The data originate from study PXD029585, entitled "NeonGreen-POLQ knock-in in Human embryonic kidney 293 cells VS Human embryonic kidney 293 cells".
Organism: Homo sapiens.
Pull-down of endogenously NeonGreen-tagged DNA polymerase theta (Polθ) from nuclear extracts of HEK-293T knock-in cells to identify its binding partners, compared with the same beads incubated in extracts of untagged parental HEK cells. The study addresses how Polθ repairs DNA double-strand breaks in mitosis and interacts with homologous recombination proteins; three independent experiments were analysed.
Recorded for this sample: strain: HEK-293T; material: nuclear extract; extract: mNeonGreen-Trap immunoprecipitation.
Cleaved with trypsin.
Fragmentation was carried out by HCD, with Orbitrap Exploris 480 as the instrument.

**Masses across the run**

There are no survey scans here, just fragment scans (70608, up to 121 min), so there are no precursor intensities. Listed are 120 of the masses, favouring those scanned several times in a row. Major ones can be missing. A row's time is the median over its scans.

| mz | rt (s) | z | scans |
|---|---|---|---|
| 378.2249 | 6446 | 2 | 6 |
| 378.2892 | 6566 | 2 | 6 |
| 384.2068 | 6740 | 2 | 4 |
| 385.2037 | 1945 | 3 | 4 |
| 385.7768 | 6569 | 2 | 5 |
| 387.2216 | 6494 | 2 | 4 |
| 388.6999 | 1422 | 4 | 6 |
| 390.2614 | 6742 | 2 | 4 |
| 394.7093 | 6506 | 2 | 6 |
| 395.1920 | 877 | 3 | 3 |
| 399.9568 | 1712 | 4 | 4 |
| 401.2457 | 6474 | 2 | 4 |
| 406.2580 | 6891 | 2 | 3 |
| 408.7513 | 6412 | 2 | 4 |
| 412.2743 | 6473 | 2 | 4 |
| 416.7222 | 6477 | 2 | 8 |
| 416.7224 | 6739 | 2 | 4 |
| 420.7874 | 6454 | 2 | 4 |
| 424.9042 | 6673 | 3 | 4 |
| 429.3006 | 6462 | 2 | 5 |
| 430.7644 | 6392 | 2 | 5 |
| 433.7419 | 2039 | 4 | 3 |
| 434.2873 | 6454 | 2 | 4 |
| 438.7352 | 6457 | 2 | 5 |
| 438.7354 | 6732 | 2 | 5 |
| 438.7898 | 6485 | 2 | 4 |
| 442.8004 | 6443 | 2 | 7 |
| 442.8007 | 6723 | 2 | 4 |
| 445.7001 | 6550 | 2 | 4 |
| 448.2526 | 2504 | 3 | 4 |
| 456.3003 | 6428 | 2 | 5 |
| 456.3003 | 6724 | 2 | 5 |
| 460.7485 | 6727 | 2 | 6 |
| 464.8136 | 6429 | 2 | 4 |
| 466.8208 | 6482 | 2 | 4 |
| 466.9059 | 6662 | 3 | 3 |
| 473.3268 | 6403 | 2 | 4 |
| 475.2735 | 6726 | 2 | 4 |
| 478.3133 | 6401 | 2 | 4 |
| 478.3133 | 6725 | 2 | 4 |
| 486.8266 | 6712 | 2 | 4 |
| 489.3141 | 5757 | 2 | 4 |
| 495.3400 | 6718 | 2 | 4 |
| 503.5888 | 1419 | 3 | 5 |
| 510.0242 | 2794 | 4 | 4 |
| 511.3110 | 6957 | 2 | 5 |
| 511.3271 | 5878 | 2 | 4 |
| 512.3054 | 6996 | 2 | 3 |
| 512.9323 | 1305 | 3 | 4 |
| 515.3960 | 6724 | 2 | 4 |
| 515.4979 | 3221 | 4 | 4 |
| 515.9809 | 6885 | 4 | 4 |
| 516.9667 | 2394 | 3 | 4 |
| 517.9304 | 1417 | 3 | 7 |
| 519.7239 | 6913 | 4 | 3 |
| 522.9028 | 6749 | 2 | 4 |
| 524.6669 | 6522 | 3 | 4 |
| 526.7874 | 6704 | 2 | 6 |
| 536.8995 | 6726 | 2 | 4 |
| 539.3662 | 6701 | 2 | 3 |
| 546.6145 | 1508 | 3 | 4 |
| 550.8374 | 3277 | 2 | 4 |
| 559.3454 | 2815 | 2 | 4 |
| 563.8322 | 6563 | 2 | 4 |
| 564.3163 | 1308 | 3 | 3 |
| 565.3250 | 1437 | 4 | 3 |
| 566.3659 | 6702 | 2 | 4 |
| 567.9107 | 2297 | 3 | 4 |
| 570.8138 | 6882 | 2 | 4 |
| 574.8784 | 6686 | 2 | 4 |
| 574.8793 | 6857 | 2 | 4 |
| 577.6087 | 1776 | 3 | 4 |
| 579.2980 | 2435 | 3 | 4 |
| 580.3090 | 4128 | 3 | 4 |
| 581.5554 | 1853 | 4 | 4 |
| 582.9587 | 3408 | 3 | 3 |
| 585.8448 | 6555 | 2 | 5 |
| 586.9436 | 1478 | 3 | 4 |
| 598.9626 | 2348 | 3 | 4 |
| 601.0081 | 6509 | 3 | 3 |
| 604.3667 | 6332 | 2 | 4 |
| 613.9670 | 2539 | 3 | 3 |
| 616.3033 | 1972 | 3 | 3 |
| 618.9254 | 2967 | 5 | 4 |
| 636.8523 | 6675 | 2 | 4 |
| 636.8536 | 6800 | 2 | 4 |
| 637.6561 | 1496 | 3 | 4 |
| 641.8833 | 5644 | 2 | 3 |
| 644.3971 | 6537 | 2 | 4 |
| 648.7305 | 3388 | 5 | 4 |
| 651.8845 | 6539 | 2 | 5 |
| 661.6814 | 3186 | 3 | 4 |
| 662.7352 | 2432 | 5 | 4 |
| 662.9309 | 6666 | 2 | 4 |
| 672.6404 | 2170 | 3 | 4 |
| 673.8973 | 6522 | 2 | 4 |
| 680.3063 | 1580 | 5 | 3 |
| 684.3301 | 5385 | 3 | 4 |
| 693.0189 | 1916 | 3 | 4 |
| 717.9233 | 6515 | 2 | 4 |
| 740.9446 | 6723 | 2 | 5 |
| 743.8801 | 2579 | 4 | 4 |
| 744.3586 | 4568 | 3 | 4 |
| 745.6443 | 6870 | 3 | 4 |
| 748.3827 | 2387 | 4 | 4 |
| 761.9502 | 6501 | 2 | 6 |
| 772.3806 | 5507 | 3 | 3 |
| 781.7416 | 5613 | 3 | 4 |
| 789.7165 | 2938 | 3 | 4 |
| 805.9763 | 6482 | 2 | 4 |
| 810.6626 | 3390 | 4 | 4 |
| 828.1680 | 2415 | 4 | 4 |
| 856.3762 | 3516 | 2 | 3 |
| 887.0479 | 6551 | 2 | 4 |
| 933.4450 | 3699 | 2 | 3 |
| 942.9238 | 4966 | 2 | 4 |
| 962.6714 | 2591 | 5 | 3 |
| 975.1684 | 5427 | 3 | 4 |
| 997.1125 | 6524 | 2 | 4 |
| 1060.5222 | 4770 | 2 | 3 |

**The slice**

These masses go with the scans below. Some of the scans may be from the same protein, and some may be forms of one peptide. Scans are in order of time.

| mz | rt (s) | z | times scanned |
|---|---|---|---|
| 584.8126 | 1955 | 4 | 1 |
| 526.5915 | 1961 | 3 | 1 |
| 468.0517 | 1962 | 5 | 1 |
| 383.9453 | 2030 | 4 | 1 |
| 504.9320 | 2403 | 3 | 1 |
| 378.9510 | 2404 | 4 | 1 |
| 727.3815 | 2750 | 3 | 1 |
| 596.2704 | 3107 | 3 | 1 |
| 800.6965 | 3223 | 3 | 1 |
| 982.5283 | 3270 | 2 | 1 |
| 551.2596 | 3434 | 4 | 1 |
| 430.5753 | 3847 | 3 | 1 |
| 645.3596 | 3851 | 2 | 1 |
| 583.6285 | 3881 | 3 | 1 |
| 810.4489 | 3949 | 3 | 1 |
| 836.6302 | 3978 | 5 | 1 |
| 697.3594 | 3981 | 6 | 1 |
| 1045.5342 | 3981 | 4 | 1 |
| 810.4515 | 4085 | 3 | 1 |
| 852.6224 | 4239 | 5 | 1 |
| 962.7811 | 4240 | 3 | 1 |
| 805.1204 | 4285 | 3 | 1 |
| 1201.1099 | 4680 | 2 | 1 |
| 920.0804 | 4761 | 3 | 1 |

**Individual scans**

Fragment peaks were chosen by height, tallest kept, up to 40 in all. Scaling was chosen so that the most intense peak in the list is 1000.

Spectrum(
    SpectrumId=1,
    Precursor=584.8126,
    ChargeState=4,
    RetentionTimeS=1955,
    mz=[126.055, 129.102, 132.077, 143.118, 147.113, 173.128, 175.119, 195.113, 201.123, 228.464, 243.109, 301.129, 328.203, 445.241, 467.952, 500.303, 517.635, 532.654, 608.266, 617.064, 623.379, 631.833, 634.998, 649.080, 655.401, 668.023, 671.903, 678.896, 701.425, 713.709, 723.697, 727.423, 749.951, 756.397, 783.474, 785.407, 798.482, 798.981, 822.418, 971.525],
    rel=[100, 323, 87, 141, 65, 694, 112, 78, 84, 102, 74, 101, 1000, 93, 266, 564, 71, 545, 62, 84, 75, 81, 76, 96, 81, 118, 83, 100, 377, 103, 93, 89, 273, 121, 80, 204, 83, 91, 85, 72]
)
Annotation:
mz,ion
147.113,y1 +K
445.241,y4 +PSN
783.474,y7 +PLK
301.129,b2 +YH
129.102,y1-H2O
Suggested sequence: YHHRFPQALTSNTPLKPSNK
Reliability: possible

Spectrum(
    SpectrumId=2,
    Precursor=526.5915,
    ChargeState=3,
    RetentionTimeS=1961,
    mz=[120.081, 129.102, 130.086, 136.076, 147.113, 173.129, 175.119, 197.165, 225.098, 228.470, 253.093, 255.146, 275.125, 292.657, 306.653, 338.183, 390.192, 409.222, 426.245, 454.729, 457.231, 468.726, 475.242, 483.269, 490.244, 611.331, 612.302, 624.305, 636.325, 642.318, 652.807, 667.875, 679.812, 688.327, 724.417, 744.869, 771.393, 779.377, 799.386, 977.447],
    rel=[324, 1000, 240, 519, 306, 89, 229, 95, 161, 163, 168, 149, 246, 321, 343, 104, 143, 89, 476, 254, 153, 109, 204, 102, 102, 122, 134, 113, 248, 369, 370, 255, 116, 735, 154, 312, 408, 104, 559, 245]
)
Annotation:
mz,ion
175.119,y1 +R
426.245,y4 +PGP
642.318,y6 +DT
779.377,y7 +H
390.192,y7 2+
636.325,b5
799.386,b6 +Y
468.726,b7 2+ +H
255.146,y2-NH3
409.222,y4-NH3
624.305,y6-H2O
771.393,a6
120.081,imm. F
136.076,imm. Y
Suggested sequence: FRQFGYHDTPGPR
Reliability: probable

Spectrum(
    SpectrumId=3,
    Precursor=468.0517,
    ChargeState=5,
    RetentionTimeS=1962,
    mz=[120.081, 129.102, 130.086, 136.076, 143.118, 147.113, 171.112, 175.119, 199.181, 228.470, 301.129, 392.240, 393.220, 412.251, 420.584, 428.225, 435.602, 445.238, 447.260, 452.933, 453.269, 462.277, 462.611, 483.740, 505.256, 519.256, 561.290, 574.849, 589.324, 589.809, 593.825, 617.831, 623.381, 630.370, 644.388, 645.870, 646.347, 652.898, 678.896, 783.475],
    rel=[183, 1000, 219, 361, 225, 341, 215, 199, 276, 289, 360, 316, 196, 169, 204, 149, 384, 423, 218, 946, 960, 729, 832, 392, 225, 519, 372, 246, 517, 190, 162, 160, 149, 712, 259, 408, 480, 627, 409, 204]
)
Annotation:
mz,ion
147.113,y1 +K
445.238,y4 +PSN
783.475,y7 +PLK
392.240,y7 2+
593.825,y11 2+
301.129,b2 +YH
483.740,b7 2+
519.256,b8 2+ +A
129.102,y1-H2O
130.086,y1-NH3
120.081,imm. F
136.076,imm. Y
Suggested sequence: YHHRFPQALTSNTPLKPSNK
Reliability: probable

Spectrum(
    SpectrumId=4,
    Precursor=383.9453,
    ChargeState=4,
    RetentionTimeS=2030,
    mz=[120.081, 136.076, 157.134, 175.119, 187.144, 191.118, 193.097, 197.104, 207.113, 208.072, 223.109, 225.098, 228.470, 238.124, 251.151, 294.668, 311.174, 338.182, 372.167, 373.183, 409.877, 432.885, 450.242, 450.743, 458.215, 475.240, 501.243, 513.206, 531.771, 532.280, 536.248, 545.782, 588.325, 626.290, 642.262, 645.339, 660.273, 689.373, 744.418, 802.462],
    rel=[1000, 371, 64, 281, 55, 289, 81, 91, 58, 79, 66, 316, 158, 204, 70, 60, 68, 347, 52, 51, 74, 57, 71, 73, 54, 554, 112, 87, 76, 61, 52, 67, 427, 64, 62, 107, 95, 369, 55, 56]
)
Annotation:
mz,ion
175.119,y1 +R
338.182,y2 +Y
475.240,y3 +H
238.124,y3 2+
588.325,y4 +L
294.668,y4 2+
689.373,y5 +T
802.462,y6 +L
545.782,y9 2+ +SSN
409.877,y10 3+ +H
458.215,y3-NH3
450.242,y7-NH3 2+
191.118,a2
197.104,internal SH-CO
225.098,internal SH
251.151,internal LH
372.167,internal FSH
120.081,imm. F
136.076,imm. Y
450.743,y7-NH3 2+ iso1
Suggested sequence: AFSHSSNLTLHYR
Reliability: confident

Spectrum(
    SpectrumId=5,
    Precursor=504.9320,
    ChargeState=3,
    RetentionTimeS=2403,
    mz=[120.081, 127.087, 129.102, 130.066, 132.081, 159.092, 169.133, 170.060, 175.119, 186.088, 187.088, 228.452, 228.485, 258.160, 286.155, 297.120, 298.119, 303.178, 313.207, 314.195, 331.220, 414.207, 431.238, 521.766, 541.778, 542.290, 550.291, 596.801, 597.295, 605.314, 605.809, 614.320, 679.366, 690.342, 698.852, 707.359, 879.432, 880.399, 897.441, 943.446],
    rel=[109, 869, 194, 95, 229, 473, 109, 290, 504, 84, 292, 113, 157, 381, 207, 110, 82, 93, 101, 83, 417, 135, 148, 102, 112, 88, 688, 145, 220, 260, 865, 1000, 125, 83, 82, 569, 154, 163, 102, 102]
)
Annotation:
mz,ion
175.119,y1 +R
331.220,y2 +R
550.291,y9 2+
614.320,y10 2+ +Q
707.359,y11 2+ +W
286.155,b2 +VW
313.207,y2-H2O
314.195,y2-NH3
679.366,y5-NH3
541.778,y9-NH3 2+
605.314,y10-H2O 2+
605.809,y10-NH3 2+
698.852,y11-NH3 2+
258.160,a2
186.088,internal QG
120.081,imm. F
159.092,imm. W
Suggested sequence: VWQGQAFHLDRR
Reliability: probable

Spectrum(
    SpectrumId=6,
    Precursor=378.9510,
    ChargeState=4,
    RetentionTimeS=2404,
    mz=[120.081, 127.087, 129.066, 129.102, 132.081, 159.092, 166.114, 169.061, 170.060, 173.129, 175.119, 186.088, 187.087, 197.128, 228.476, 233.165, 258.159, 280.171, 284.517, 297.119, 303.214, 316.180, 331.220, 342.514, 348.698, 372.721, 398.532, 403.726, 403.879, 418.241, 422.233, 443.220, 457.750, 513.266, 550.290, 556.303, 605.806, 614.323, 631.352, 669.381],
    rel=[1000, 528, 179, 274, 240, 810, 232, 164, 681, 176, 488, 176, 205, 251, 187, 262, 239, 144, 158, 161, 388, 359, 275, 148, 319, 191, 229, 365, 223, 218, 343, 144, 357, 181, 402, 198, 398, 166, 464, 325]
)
Same neutral mass as scan 5, in a different charge state and at about the same time. Recurring here: that scan's y1, y2, y9 2+ and y10 2+.
Annotation:
mz,ion
175.119,y1 +R
331.220,y2 +R
166.114,y2 2+
280.171,y4 2+ +LD
348.698,y5 2+ +H
422.233,y6 2+ +F
457.750,y7 2+ +A
550.290,y9 2+ +GQ
614.323,y10 2+ +Q
513.266,y8-NH3 2+
605.806,y10-NH3 2+
258.159,a2
186.088,internal QG
120.081,imm. F
159.092,imm. W
Suggested sequence: VWQGQAFHLDRR
Reliability: confident

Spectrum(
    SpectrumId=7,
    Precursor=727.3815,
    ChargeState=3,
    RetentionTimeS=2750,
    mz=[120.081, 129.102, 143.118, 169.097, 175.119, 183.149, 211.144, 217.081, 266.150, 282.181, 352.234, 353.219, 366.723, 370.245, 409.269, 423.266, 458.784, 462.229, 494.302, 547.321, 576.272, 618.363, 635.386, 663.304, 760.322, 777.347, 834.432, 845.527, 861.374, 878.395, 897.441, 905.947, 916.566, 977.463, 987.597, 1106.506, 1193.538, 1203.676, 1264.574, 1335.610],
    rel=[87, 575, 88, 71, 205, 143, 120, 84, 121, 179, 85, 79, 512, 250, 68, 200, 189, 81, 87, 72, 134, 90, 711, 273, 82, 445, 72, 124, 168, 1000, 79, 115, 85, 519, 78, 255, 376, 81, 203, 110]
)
Annotation:
mz,ion
175.119,y1 +R
462.229,y4 +SAE
576.272,y5 +N
663.304,y6 +S
777.347,y7 +N
878.395,y8 +T
977.463,y9 +V
1106.506,y10 +E
1193.538,y11 +S
1264.574,y12 +A
1335.610,y13 +A
905.947,y18 2+
370.245,b4
635.386,b7 +PPA
366.723,b8 2+ +P
845.527,b9 +L
423.266,b9 2+
916.566,b10 +A
458.784,b10 2+
987.597,b11 +A
494.302,b11 2+
1203.676,b13 +SE
760.322,y7-NH3
861.374,y8-NH3
897.441,y18-NH3 2+
282.181,b3-NH3
352.234,b4-H2O
353.219,b4-NH3
547.321,b6-NH3
618.363,b7-NH3
143.118,a2
169.097,internal AP
183.149,internal PL-CO
211.144,internal PL
217.081,internal SE
266.150,internal APP
Suggested sequence: GLKAPPAPLAASEVTNSNSAER
Reliability: confident

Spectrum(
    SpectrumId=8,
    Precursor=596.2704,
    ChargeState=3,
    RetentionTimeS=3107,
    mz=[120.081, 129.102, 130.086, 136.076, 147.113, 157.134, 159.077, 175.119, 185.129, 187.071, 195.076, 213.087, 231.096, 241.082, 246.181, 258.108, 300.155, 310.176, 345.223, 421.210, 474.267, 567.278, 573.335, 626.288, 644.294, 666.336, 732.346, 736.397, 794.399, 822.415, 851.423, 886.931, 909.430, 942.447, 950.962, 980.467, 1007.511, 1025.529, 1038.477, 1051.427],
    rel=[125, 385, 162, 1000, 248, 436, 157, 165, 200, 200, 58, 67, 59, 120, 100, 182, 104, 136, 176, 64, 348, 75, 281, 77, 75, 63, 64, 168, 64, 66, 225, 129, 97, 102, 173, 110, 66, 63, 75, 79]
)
Annotation:
mz,ion
147.113,y1 +K
246.181,y2 +V
129.102,y1-H2O
130.086,y1-NH3
241.082,b2-H2O
231.096,a2
136.076,imm. Y
Suggested sequence: EEEETRQMYDMVVK
Reliability: possible
Probable co-eluting peptide: LADALQELRAQHEDQVEQYK [z=4] - b2 185.129, b3 300.155, y2 310.176, y4 567.278, y6 794.399, y7 909.430, y8 1038.477

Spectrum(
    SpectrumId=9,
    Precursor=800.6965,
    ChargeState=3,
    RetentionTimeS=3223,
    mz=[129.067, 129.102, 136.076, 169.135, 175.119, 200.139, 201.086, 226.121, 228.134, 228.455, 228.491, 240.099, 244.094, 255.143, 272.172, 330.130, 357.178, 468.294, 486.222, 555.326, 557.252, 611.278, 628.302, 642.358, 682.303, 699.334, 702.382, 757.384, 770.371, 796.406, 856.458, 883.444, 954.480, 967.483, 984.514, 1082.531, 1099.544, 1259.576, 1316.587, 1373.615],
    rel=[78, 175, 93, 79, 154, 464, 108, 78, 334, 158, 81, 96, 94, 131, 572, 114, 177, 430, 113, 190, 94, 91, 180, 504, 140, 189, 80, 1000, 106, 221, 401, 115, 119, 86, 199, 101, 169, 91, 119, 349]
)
Annotation:
mz,ion
175.119,y1 +R
272.172,y2 +P
468.294,y4 +PV
555.326,y5 +S
642.358,y6 +S
757.384,y7 +D
856.458,y8 +V
984.514,y9 +Q
1099.544,y10 +D
1259.576,y12 +GC
1316.587,y13 +G
1373.615,y14 +G
228.134,b2 +NL
357.178,b3 +E
486.222,b4 +E
557.252,b5 +A
628.302,b6 +A
699.334,b7 +A
770.371,b8 +A
255.143,y2-NH3
967.483,y9-NH3
1082.531,y10-NH3
611.278,b6-NH3
682.303,b7-NH3
200.139,a2
201.086,internal EA
244.094,internal DQ
330.130,internal EEA
Suggested sequence: NLEEAAAAEQGGGCDQVDSSPVPR
Reliability: confident

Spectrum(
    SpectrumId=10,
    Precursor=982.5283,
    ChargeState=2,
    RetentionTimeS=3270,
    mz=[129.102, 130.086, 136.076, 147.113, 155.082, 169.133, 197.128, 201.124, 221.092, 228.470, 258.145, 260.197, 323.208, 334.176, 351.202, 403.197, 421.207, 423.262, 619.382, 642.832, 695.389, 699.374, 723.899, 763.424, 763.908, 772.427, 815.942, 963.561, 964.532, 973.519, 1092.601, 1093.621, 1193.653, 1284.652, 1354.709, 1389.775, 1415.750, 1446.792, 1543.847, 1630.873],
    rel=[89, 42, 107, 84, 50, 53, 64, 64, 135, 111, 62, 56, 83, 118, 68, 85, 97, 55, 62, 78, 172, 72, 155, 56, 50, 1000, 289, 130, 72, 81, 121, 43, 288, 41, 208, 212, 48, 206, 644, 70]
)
Annotation:
mz,ion
147.113,y1 +K
260.197,y2 +L
423.262,y3 +Y
619.382,y5 +PV
963.561,y8 +STR
1092.601,y9 +E
1193.653,y10 +T
1389.775,y12 +PV
695.389,y12 2+
1446.792,y13 +G
723.899,y13 2+
1543.847,y14 +P
772.427,y14 2+
1630.873,y15 +S
815.942,y15 2+
221.092,b2 +YG
334.176,b3 +L
421.207,b4 +S
129.102,y1-H2O
130.086,y1-NH3
763.424,y14-H2O 2+
763.908,y14-NH3 2+
403.197,b4-H2O
973.519,precursor-H2O 2+
155.082,internal PG
169.133,internal PV-CO
197.128,internal PV
201.124,internal LS
258.145,internal GLS
351.202,internal PGPV
136.076,imm. Y
Suggested sequence: YGLSPGPVTESTRPVYLK
Reliability: confident

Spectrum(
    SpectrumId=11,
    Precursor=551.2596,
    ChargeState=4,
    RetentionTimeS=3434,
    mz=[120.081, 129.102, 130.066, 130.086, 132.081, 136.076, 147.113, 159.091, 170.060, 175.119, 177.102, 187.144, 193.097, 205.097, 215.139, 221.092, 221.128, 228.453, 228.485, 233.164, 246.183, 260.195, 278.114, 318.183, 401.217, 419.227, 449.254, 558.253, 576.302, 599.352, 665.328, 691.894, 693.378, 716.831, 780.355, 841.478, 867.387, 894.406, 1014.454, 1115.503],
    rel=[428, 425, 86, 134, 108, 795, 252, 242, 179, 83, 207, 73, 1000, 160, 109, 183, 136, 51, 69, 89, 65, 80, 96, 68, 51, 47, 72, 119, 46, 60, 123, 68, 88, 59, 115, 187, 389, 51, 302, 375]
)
Annotation:
mz,ion
147.113,y1 +K
246.183,y2 +V
129.102,y1-H2O
130.086,y1-NH3
136.076,imm. Y
159.091,imm. W
Suggested sequence: WTKEEEETRQMYDMVVK
Reliability: possible
Probable co-eluting peptide: GYGFITFSDSECAKK [z=3] - b2 221.092, b3 278.114, y4 449.254, y6 665.328, y7 780.355, y8 867.387, y9 1014.454, y10 1115.503

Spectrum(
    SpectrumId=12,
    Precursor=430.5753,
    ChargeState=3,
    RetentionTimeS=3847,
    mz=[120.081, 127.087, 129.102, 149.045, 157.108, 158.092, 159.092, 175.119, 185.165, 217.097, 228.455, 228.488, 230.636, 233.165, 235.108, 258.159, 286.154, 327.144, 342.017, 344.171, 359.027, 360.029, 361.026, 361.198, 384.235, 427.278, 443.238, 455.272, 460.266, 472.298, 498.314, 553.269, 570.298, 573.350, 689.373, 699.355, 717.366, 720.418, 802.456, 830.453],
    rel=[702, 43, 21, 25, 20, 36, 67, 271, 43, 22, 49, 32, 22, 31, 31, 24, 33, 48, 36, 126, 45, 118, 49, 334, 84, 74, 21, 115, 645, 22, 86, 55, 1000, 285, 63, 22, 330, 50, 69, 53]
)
Annotation:
mz,ion
175.119,y1 +R
361.198,y2 +W
460.266,y3 +V
230.636,y3 2+
573.350,y4 +L
720.418,y5 +F
384.235,b4
455.272,b5 +A
570.298,b6 +D
717.366,b7 +F
830.453,b8 +L
157.108,y1-H2O
158.092,y1-NH3
344.171,y2-NH3
443.238,y3-NH3
127.087,b2-NH3 2+
553.269,b6-NH3
699.355,b7-H2O
427.278,a5
689.373,a7
802.456,a8
258.159,internal VW-CO
286.154,internal VW
120.081,imm. F
159.092,imm. W
Suggested sequence: RIGGADFLVWR
Reliability: confident

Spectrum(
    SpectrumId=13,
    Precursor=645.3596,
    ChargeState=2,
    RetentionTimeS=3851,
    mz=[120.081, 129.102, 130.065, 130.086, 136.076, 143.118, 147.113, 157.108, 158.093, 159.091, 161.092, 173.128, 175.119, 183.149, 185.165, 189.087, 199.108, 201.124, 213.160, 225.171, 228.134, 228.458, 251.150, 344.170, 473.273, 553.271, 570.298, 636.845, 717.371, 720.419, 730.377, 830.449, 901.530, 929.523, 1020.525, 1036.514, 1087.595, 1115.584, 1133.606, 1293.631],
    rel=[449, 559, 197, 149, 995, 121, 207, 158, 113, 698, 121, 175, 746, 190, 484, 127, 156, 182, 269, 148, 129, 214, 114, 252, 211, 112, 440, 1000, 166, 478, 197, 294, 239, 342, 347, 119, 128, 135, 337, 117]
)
Same neutral mass as scan 12, at another charge and at about the same time. Recurring here: scan 12's b6, b7, b8, y1 and y5.
Annotation:
mz,ion
175.119,y1 +R
720.419,y5
1020.525,y9
1133.606,y10 +I
570.298,b6
717.371,b7 +F
830.449,b8 +L
929.523,b9 +V
157.108,y1-H2O
158.093,y1-NH3
344.170,y2-NH3
553.271,b6-NH3
901.530,a9
636.845,precursor-NH3 2+
185.165,internal LV-CO
213.160,internal LV
228.134,internal IGG
120.081,imm. F
159.091,imm. W
Suggested sequence: RIGGADFLVWR
Reliability: confident

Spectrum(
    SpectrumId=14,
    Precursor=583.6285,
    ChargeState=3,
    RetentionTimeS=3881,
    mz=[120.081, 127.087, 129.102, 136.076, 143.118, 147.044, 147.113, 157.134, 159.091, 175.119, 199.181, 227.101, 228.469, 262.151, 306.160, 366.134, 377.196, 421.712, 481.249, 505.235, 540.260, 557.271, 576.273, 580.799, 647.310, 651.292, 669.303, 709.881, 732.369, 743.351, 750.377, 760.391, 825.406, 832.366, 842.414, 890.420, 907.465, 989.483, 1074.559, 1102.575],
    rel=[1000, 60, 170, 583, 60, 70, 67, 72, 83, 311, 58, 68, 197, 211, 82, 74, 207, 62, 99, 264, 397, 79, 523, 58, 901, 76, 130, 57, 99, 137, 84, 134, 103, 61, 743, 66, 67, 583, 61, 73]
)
Annotation:
mz,ion
175.119,y1 +R
262.151,y2 +S
505.235,y4 +NE
576.273,y5 +A
647.310,y6 +A
760.391,y7 +L
907.465,y8 +F
732.369,y13 2+
825.406,y14 2+ +W
842.414,b7
421.712,b7 2+
989.483,b8 +F
1102.575,b9 +L
540.260,b4-NH3
120.081,imm. F
159.091,imm. W
Suggested sequence: VWDRAVDFLAANESR
Reliability: confident

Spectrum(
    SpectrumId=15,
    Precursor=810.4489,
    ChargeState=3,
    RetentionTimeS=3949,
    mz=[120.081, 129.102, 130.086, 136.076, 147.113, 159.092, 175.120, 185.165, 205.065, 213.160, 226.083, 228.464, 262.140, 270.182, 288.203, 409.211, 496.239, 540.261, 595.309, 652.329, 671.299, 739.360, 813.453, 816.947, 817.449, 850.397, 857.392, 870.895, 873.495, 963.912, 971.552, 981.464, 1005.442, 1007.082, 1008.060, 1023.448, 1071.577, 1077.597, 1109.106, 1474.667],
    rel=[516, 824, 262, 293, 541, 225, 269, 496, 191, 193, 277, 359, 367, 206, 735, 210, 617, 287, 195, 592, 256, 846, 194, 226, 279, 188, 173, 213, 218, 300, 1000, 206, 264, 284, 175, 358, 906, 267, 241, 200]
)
Annotation:
mz,ion
147.113,y1 +K
816.947,y15 2+
873.495,y16 2+ +L
971.552,y18 2+ +PV
1007.082,y19 2+ +A
1109.106,y21 2+ +GM(ox)
213.160,b2 +VL
270.182,b3 +G
129.102,y1-H2O
130.086,y1-NH3
1071.577,y20-H2O 2+
185.165,a2
817.449,y15 2+ iso1
Suggested sequence: VLGM(ox)APVLGPRPPQEQVGPLMVK
Reliability: probable
Probable co-eluting peptide: MTVAHMWFDNQIHEADTTENQSGVSFDK [z=4] - y2 262.140, y3 409.211, y4 496.239, b5 540.261, y5 595.309, y6 652.329, b6 671.299, y7 739.360, y9 981.464, b12 1474.667

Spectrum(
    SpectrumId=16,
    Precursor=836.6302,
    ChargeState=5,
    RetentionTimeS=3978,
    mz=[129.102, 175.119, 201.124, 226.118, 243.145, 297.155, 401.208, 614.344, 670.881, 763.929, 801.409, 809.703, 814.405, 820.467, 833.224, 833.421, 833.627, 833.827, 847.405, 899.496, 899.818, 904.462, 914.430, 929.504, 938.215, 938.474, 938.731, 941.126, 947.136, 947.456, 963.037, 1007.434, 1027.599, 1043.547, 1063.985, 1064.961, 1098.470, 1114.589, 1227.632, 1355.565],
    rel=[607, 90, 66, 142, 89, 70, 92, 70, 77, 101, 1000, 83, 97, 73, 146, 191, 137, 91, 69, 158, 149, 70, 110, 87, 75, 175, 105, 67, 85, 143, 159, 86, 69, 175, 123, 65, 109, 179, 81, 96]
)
Annotation:
mz,ion
175.119,y1 +R
801.409,y7
401.208,y7 2+
929.504,y8 +K
1043.547,y9 +N
1114.589,y10 +A
614.344,y11 2+ +I
670.881,y12 2+ +I
763.929,y14 2+ +SV
820.467,y15 2+ +I
963.037,y18 2+ +GDI
899.496,y26 3+
201.124,b2 +LS
1098.470,b10
1355.565,b12 +EQ
1007.434,b19 2+
1063.985,b20 2+ +L
809.703,b23 3+ +KGD
847.405,b24 3+ +I
833.224,precursor-NH3 5+
243.145,internal NK
833.421,precursor-NH3 5+ iso1
833.627,precursor-NH3 5+ iso2
833.827,precursor-NH3 5+ iso3
Suggested sequence: LSTQHEESADEQKGSEAEGLKGDIISVIIANKPEASLER
Reliability: probable

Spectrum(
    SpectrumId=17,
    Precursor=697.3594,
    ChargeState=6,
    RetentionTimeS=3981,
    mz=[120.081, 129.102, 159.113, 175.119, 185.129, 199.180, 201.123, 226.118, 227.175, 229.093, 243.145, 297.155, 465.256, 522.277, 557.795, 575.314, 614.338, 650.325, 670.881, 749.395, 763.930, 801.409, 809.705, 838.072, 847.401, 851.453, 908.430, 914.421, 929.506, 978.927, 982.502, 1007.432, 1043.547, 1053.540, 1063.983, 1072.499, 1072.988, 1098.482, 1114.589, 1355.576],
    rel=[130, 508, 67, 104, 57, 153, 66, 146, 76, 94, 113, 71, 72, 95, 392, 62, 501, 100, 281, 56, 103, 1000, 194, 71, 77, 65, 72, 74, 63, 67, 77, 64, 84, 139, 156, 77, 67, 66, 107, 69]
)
Same neutral mass as scan 16, at another charge and at about the same time. Recurring here: scan 16's y1, y7, y8, y9, y10, y11 2+, y12 2+ and y14 2+.
Annotation:
mz,ion
175.119,y1 +R
575.314,y5
801.409,y7 +PE
929.506,y8 +K
465.256,y8 2+
1043.547,y9 +N
522.277,y9 2+
1114.589,y10 +A
557.795,y10 2+
614.338,y11 2+ +I
670.881,y12 2+ +I
763.930,y14 2+ +SV
201.123,b2 +LS
1098.482,b10
1355.576,b12 +EQ
978.927,b18 2+
1007.432,b19 2+ +G
1063.983,b20 2+ +L
809.705,b23 3+ +KGD
847.401,b24 3+ +I
185.129,internal IA
199.180,internal II-CO
227.175,internal II
243.145,internal NK
Suggested sequence: LSTQHEESADEQKGSEAEGLKGDIISVIIANKPEASLER
Reliability: confident

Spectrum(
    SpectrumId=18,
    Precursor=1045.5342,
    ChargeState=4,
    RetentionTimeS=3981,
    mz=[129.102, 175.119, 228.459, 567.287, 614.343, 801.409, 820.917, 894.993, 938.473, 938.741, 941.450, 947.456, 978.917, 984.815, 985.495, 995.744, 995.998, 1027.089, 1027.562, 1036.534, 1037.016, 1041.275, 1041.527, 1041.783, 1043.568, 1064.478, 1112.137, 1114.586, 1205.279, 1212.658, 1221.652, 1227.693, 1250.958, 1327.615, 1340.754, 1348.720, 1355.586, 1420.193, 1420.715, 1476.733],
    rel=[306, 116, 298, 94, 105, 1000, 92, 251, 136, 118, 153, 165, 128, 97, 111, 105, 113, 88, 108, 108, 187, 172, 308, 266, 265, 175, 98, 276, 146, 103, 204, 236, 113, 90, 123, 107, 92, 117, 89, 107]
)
Same neutral mass as scan 17, at another charge and at about the same time. Recurring here: scan 17's b12, b18 2+, y1, y7, y9, y10 and y11 2+.
Annotation:
mz,ion
175.119,y1 +R
801.409,y7
1043.568,y9 +NK
1114.586,y10 +A
1227.693,y11 +I
614.343,y11 2+
1340.754,y12 +I
1027.089,y19 2+
1112.137,y21 2+ +GL
1348.720,y26 2+
567.287,b5
1355.586,b12
978.917,b18 2+
1420.193,b27 2+
1476.733,b28 2+ +I
984.815,b28 3+
1041.275,precursor-NH3 4+
1041.527,precursor-NH3 4+ iso1
1041.783,precursor-NH3 4+ iso2
Suggested sequence: LSTQHEESADEQKGSEAEGLKGDIISVIIANKPEASLER
Reliability: probable

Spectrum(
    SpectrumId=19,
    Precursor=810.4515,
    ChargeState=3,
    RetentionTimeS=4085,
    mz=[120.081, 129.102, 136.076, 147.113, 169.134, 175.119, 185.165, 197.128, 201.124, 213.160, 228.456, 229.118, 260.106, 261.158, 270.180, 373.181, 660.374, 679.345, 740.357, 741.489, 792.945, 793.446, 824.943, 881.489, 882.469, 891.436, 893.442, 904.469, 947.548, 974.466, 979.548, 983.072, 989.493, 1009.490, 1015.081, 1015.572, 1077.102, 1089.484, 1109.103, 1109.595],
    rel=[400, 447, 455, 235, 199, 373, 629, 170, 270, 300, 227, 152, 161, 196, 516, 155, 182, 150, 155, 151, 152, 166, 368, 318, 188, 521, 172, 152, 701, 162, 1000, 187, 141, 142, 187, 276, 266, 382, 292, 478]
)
Same precursor as scan 15, but 2 min later. A modification may sit on another residue here, which would move the fragments between the two sites. The peaks in common include that scan's b2, b3, y1 and y21 2+.
Annotation:
mz,ion
147.113,y1 +K
660.374,y6
824.943,y15 2+
881.489,y16 2+ +L
979.548,y18 2+ +PV
1015.081,y19 2+ +A
1109.103,y21 2+ +GM
213.160,b2 +VL
270.180,b3 +G
129.102,y1-H2O
792.945,y15-CH4SO 2+
947.548,y18-CH4SO 2+
983.072,y19-CH4SO 2+
1077.102,y21-CH4SO 2+
185.165,a2
260.106,internal GMA
679.345,internal PPQEQV
793.446,y15-CH4SO 2+ iso1
1109.595,y21 2+ iso1
Suggested sequence: VLGMAPVLGPRPPQEQVGPLM(ox)VK
Reliability: probable

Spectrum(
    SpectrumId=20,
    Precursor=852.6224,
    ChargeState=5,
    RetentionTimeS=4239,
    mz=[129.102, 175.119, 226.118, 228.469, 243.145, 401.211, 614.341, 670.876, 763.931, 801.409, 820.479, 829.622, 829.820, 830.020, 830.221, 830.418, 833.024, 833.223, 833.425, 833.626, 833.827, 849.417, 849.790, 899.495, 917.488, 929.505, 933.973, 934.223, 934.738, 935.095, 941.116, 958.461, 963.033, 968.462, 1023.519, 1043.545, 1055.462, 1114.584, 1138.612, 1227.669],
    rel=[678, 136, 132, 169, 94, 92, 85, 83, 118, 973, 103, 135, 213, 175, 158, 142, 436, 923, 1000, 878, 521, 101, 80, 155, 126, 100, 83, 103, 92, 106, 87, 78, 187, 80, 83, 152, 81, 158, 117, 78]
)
Annotation:
mz,ion
175.119,y1 +R
801.409,y7
401.211,y7 2+
929.505,y8 +K
1043.545,y9 +N
1114.584,y10 +A
1227.669,y11 +I
614.341,y11 2+
670.876,y12 2+ +I
763.931,y14 2+ +SV
820.479,y15 2+ +I
963.033,y18 2+ +GDI
899.495,y26 3+
833.024,precursor-H3PO4 5+
833.223,precursor-H3PO4 5+ iso1
833.425,precursor-H3PO4 5+ iso2
833.626,precursor-H3PO4 5+ iso3
Suggested sequence: LSTQHEES(ph)ADEQKGSEAEGLKGDIISVIIANKPEASLER
Reliability: unlikely
Could also be: LS(ph)TQHEESADEQKGSEAEGLKGDIISVIIANKPEASLER (unlikely); LSTQHEESADEQKGS(ph)EAEGLKGDIISVIIANKPEASLER (unlikely); LST(ph)QHEESADEQKGSEAEGLKGDIISVIIANKPEASLER (unlikely)
Localization is not certain.

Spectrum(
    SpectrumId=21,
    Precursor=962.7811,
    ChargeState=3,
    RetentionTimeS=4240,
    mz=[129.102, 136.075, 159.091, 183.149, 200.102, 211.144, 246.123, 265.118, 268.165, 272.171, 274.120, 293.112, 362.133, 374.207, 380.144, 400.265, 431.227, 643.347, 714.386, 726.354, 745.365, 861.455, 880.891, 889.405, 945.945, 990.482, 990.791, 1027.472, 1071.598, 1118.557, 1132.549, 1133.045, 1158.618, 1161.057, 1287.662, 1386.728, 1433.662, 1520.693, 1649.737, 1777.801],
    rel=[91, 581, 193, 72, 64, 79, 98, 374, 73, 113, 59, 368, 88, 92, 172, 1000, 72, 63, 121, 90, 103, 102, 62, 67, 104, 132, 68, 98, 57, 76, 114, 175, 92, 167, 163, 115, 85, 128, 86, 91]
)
Annotation:
mz,ion
400.265,y3 +PRK
643.347,y5 +QD
714.386,y6 +A
861.455,y7 +F
431.227,y7 2+
1118.557,y9 +QE
1433.662,y12 +GEE
1520.693,y13 +S
1649.737,y14 +E
1777.801,y15 +Q
889.405,y15 2+
945.945,y16 2+ +I
1027.472,y17 2+ +Y
1132.549,y19 2+ +PL
1161.057,y20 2+ +G
293.112,b2 +YE
380.144,b3 +S
129.102,y1-H2O
880.891,y15-NH3 2+
362.133,b3-H2O
265.118,a2
183.149,internal PL-CO
200.102,internal AQ
211.144,internal PL
246.123,internal SW-CO
268.165,internal GPL
274.120,internal SW
374.207,internal PLY
136.075,imm. Y
159.091,imm. W
1133.045,y19 2+ iso1
Suggested sequence: YESWGPLYIQESGEEQEFAQDPRK
Reliability: confident

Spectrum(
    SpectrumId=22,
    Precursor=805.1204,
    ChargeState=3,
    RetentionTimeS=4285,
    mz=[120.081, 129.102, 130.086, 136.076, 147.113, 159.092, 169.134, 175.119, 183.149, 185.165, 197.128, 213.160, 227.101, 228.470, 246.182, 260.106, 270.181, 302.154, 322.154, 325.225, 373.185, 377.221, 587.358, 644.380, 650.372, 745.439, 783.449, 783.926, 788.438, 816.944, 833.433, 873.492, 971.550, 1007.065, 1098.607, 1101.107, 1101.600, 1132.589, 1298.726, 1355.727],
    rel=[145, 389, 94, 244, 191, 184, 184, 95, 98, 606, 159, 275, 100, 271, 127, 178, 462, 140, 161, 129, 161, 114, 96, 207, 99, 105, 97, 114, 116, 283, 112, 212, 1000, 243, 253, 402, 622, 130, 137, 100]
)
Relative to scan 15, the neutral mass is about 15.99 Da lighter. Shared peaks include that scan's b2, b3, y1, y15 2+, y16 2+, y18 2+ and y19 2+. Shifted by that mass, divided by the ion's charge: that scan's y21 2+ to 1101.107.
Annotation:
mz,ion
147.113,y1 +K
246.182,y2 +V
377.221,y3 +M
587.358,y5 +PL
644.380,y6 +G
788.438,y14 2+
816.944,y15 2+ +G
873.492,y16 2+ +L
971.550,y18 2+ +PV
1007.065,y19 2+ +A
1101.107,y21 2+ +GM
213.160,b2 +VL
270.181,b3 +G
129.102,y1-H2O
130.086,y1-NH3
650.372,b7-H2O
185.165,a2
169.134,internal PV-CO
197.128,internal PV
260.106,internal GMA
302.154,internal LGM
1101.600,y21 2+ iso1
Suggested sequence: VLGMAPVLGPRPPQEQVGPLMVK
Reliability: confident

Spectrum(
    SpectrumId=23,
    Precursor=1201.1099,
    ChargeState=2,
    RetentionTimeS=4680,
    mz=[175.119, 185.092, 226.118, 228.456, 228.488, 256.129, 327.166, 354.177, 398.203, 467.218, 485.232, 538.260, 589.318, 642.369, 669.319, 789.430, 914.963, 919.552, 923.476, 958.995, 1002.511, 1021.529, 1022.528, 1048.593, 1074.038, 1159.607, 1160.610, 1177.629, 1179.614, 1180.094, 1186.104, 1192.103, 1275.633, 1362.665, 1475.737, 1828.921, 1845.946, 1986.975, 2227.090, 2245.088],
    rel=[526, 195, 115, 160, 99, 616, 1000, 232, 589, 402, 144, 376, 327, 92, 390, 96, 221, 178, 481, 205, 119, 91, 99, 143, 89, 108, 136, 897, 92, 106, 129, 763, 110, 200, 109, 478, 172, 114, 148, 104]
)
Annotation:
mz,ion
175.119,y1 +R
919.552,y7
1048.593,y8 +E
1177.629,y9 +E
1845.946,y15
923.476,y15 2+
958.995,y16 2+ +A
1002.511,y17 2+ +S
185.092,b2 +(ac)-AA
256.129,b3 +A
327.166,b4 +A
398.203,b5 +A
485.232,b6 +S
1022.528,b11
2227.090,b21
642.369,y5-NH3
789.430,y6-NH3
1160.610,y9-NH3
1275.633,y10-NH3
1362.665,y11-NH3
1475.737,y12-NH3
1828.921,y15-NH3
914.963,y15-NH3 2+
1986.975,y17-NH3
538.260,b7-H2O
1192.103,precursor-H2O 2+
226.118,internal PQ
354.177,internal PQQ
669.319,internal PQQLSD
Suggested sequence: (ac)-AAAAASAPQQLSDEELFSQLRR
Reliability: confident

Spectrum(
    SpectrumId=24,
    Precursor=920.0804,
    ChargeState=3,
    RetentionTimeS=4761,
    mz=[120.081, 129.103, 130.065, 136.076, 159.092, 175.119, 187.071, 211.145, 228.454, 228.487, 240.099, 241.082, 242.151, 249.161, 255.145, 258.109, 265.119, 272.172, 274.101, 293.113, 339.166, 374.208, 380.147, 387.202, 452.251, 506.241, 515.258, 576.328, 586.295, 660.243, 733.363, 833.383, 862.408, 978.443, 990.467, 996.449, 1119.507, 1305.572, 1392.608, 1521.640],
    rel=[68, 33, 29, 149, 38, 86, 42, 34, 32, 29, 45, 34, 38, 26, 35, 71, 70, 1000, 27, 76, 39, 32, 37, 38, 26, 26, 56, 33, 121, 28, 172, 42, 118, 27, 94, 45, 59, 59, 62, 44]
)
Relative to scan 21, this peptide measures about 128.10 Da lighter. Recurring here: that scan's b2 and b3. Shifted by that mass: scan 21's y6 to 586.295 (y5 here), y7 to 733.363 (y6 here), y9 to 990.467 (y8 here), y12 to 1305.572 (y11 here), y13 to 1392.608 (y12 here).
Annotation:
mz,ion
175.119,y1 +R
272.172,y2 +P
387.202,y3 +D
515.258,y4 +Q
586.295,y5 +A
733.363,y6 +F
862.408,y7 +E
990.467,y8 +Q
1119.507,y9 +E
1305.572,y11 +GE
1392.608,y12 +S
1521.640,y13 +E
293.113,b2 +YE
380.147,b3 +S
833.383,b7
996.449,b8 +Y
255.145,y2-NH3
978.443,b8-H2O
265.119,a2
187.071,internal GE
211.145,internal PL
240.099,internal QE-H2O
242.151,internal IQ
258.109,internal QE
374.208,internal PLY
120.081,imm. F
136.076,imm. Y
159.092,imm. W
Suggested sequence: YESWGPLYIQESGEEQEFAQDPR
Reliability: confident

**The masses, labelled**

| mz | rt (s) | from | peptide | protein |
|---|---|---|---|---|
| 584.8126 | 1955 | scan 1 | YHHRFPQALTSNTPLKPSNK (uncertain) | LEMD3, if the peptide is right |
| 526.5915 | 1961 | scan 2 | FRQFGYHDTPGPR | ZSCAN21 |
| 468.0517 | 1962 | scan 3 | YHHRFPQALTSNTPLKPSNK | LEMD3 |
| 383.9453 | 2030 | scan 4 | AFSHSSNLTLHYR | ZSCAN21 |
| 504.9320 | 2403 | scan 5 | VWQGQAFHLDRR | LEMD3 |
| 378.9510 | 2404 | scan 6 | VWQGQAFHLDRR | LEMD3 |
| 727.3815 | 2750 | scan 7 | GLKAPPAPLAASEVTNSNSAER | LEMD3 |
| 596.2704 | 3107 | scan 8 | EEEETRQMYDMVVK (uncertain) | LEMD3, if the peptide is right |
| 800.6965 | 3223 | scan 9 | NLEEAAAAEQGGGCDQVDSSPVPR | LEMD3 |
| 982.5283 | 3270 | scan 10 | YGLSPGPVTESTRPVYLK | LEMD3 |
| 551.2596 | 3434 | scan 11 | WTKEEEETRQMYDMVVK (uncertain) | LEMD3, if the peptide is right |
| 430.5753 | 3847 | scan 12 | RIGGADFLVWR | LEMD3 |
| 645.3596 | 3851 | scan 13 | RIGGADFLVWR | LEMD3 |
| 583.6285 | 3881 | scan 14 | VWDRAVDFLAANESR | LEMD3 |
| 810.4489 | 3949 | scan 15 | VLGM(ox)APVLGPRPPQEQVGPLMVK | ZSCAN21 |
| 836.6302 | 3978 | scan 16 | LSTQHEESADEQKGSEAEGLKGDIISVIIANKPEASLER | ZSCAN21 |
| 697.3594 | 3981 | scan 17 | LSTQHEESADEQKGSEAEGLKGDIISVIIANKPEASLER | ZSCAN21 |
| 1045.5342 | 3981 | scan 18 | LSTQHEESADEQKGSEAEGLKGDIISVIIANKPEASLER | ZSCAN21 |
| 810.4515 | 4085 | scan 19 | VLGMAPVLGPRPPQEQVGPLM(ox)VK | ZSCAN21 |
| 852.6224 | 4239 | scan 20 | LSTQHEES(ph)ADEQKGSEAEGLKGDIISVIIANKPEASLER (only a guess) | ZSCAN21, if the peptide is right |
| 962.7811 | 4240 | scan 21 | YESWGPLYIQESGEEQEFAQDPRK | ZSCAN21 |
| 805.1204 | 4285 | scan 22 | VLGMAPVLGPRPPQEQVGPLMVK | ZSCAN21 |
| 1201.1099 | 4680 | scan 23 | (ac)-AAAAASAPQQLSDEELFSQLRR | LEMD3 |
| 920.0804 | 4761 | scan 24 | YESWGPLYIQESGEEQEFAQDPR | ZSCAN21 |

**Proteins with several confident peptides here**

- Scans 2, 4, 15, 16, 17, 18, 19, 21, 22 and 24: 6 peptides of Zinc finger and SCAN domain-containing protein 21 (ZSCAN21, Q9Y5A6). These scans cover residues 5-27, 48-60, 172-195, 201-239 and 313-325 of its 473 residues. Scan 20 may belong here too.
- Scans 3, 5, 6, 7, 9, 10, 12, 13, 14 and 23: 8 peptides of Inner nuclear membrane protein Man1 (LEMD3, Q9Y2U8). These scans cover residues 2-41, 169-190, 333-356, 715-729, 736-746, 764-775 and 871-890 of its 911 residues. Scans 1, 8 and 11 may belong here too.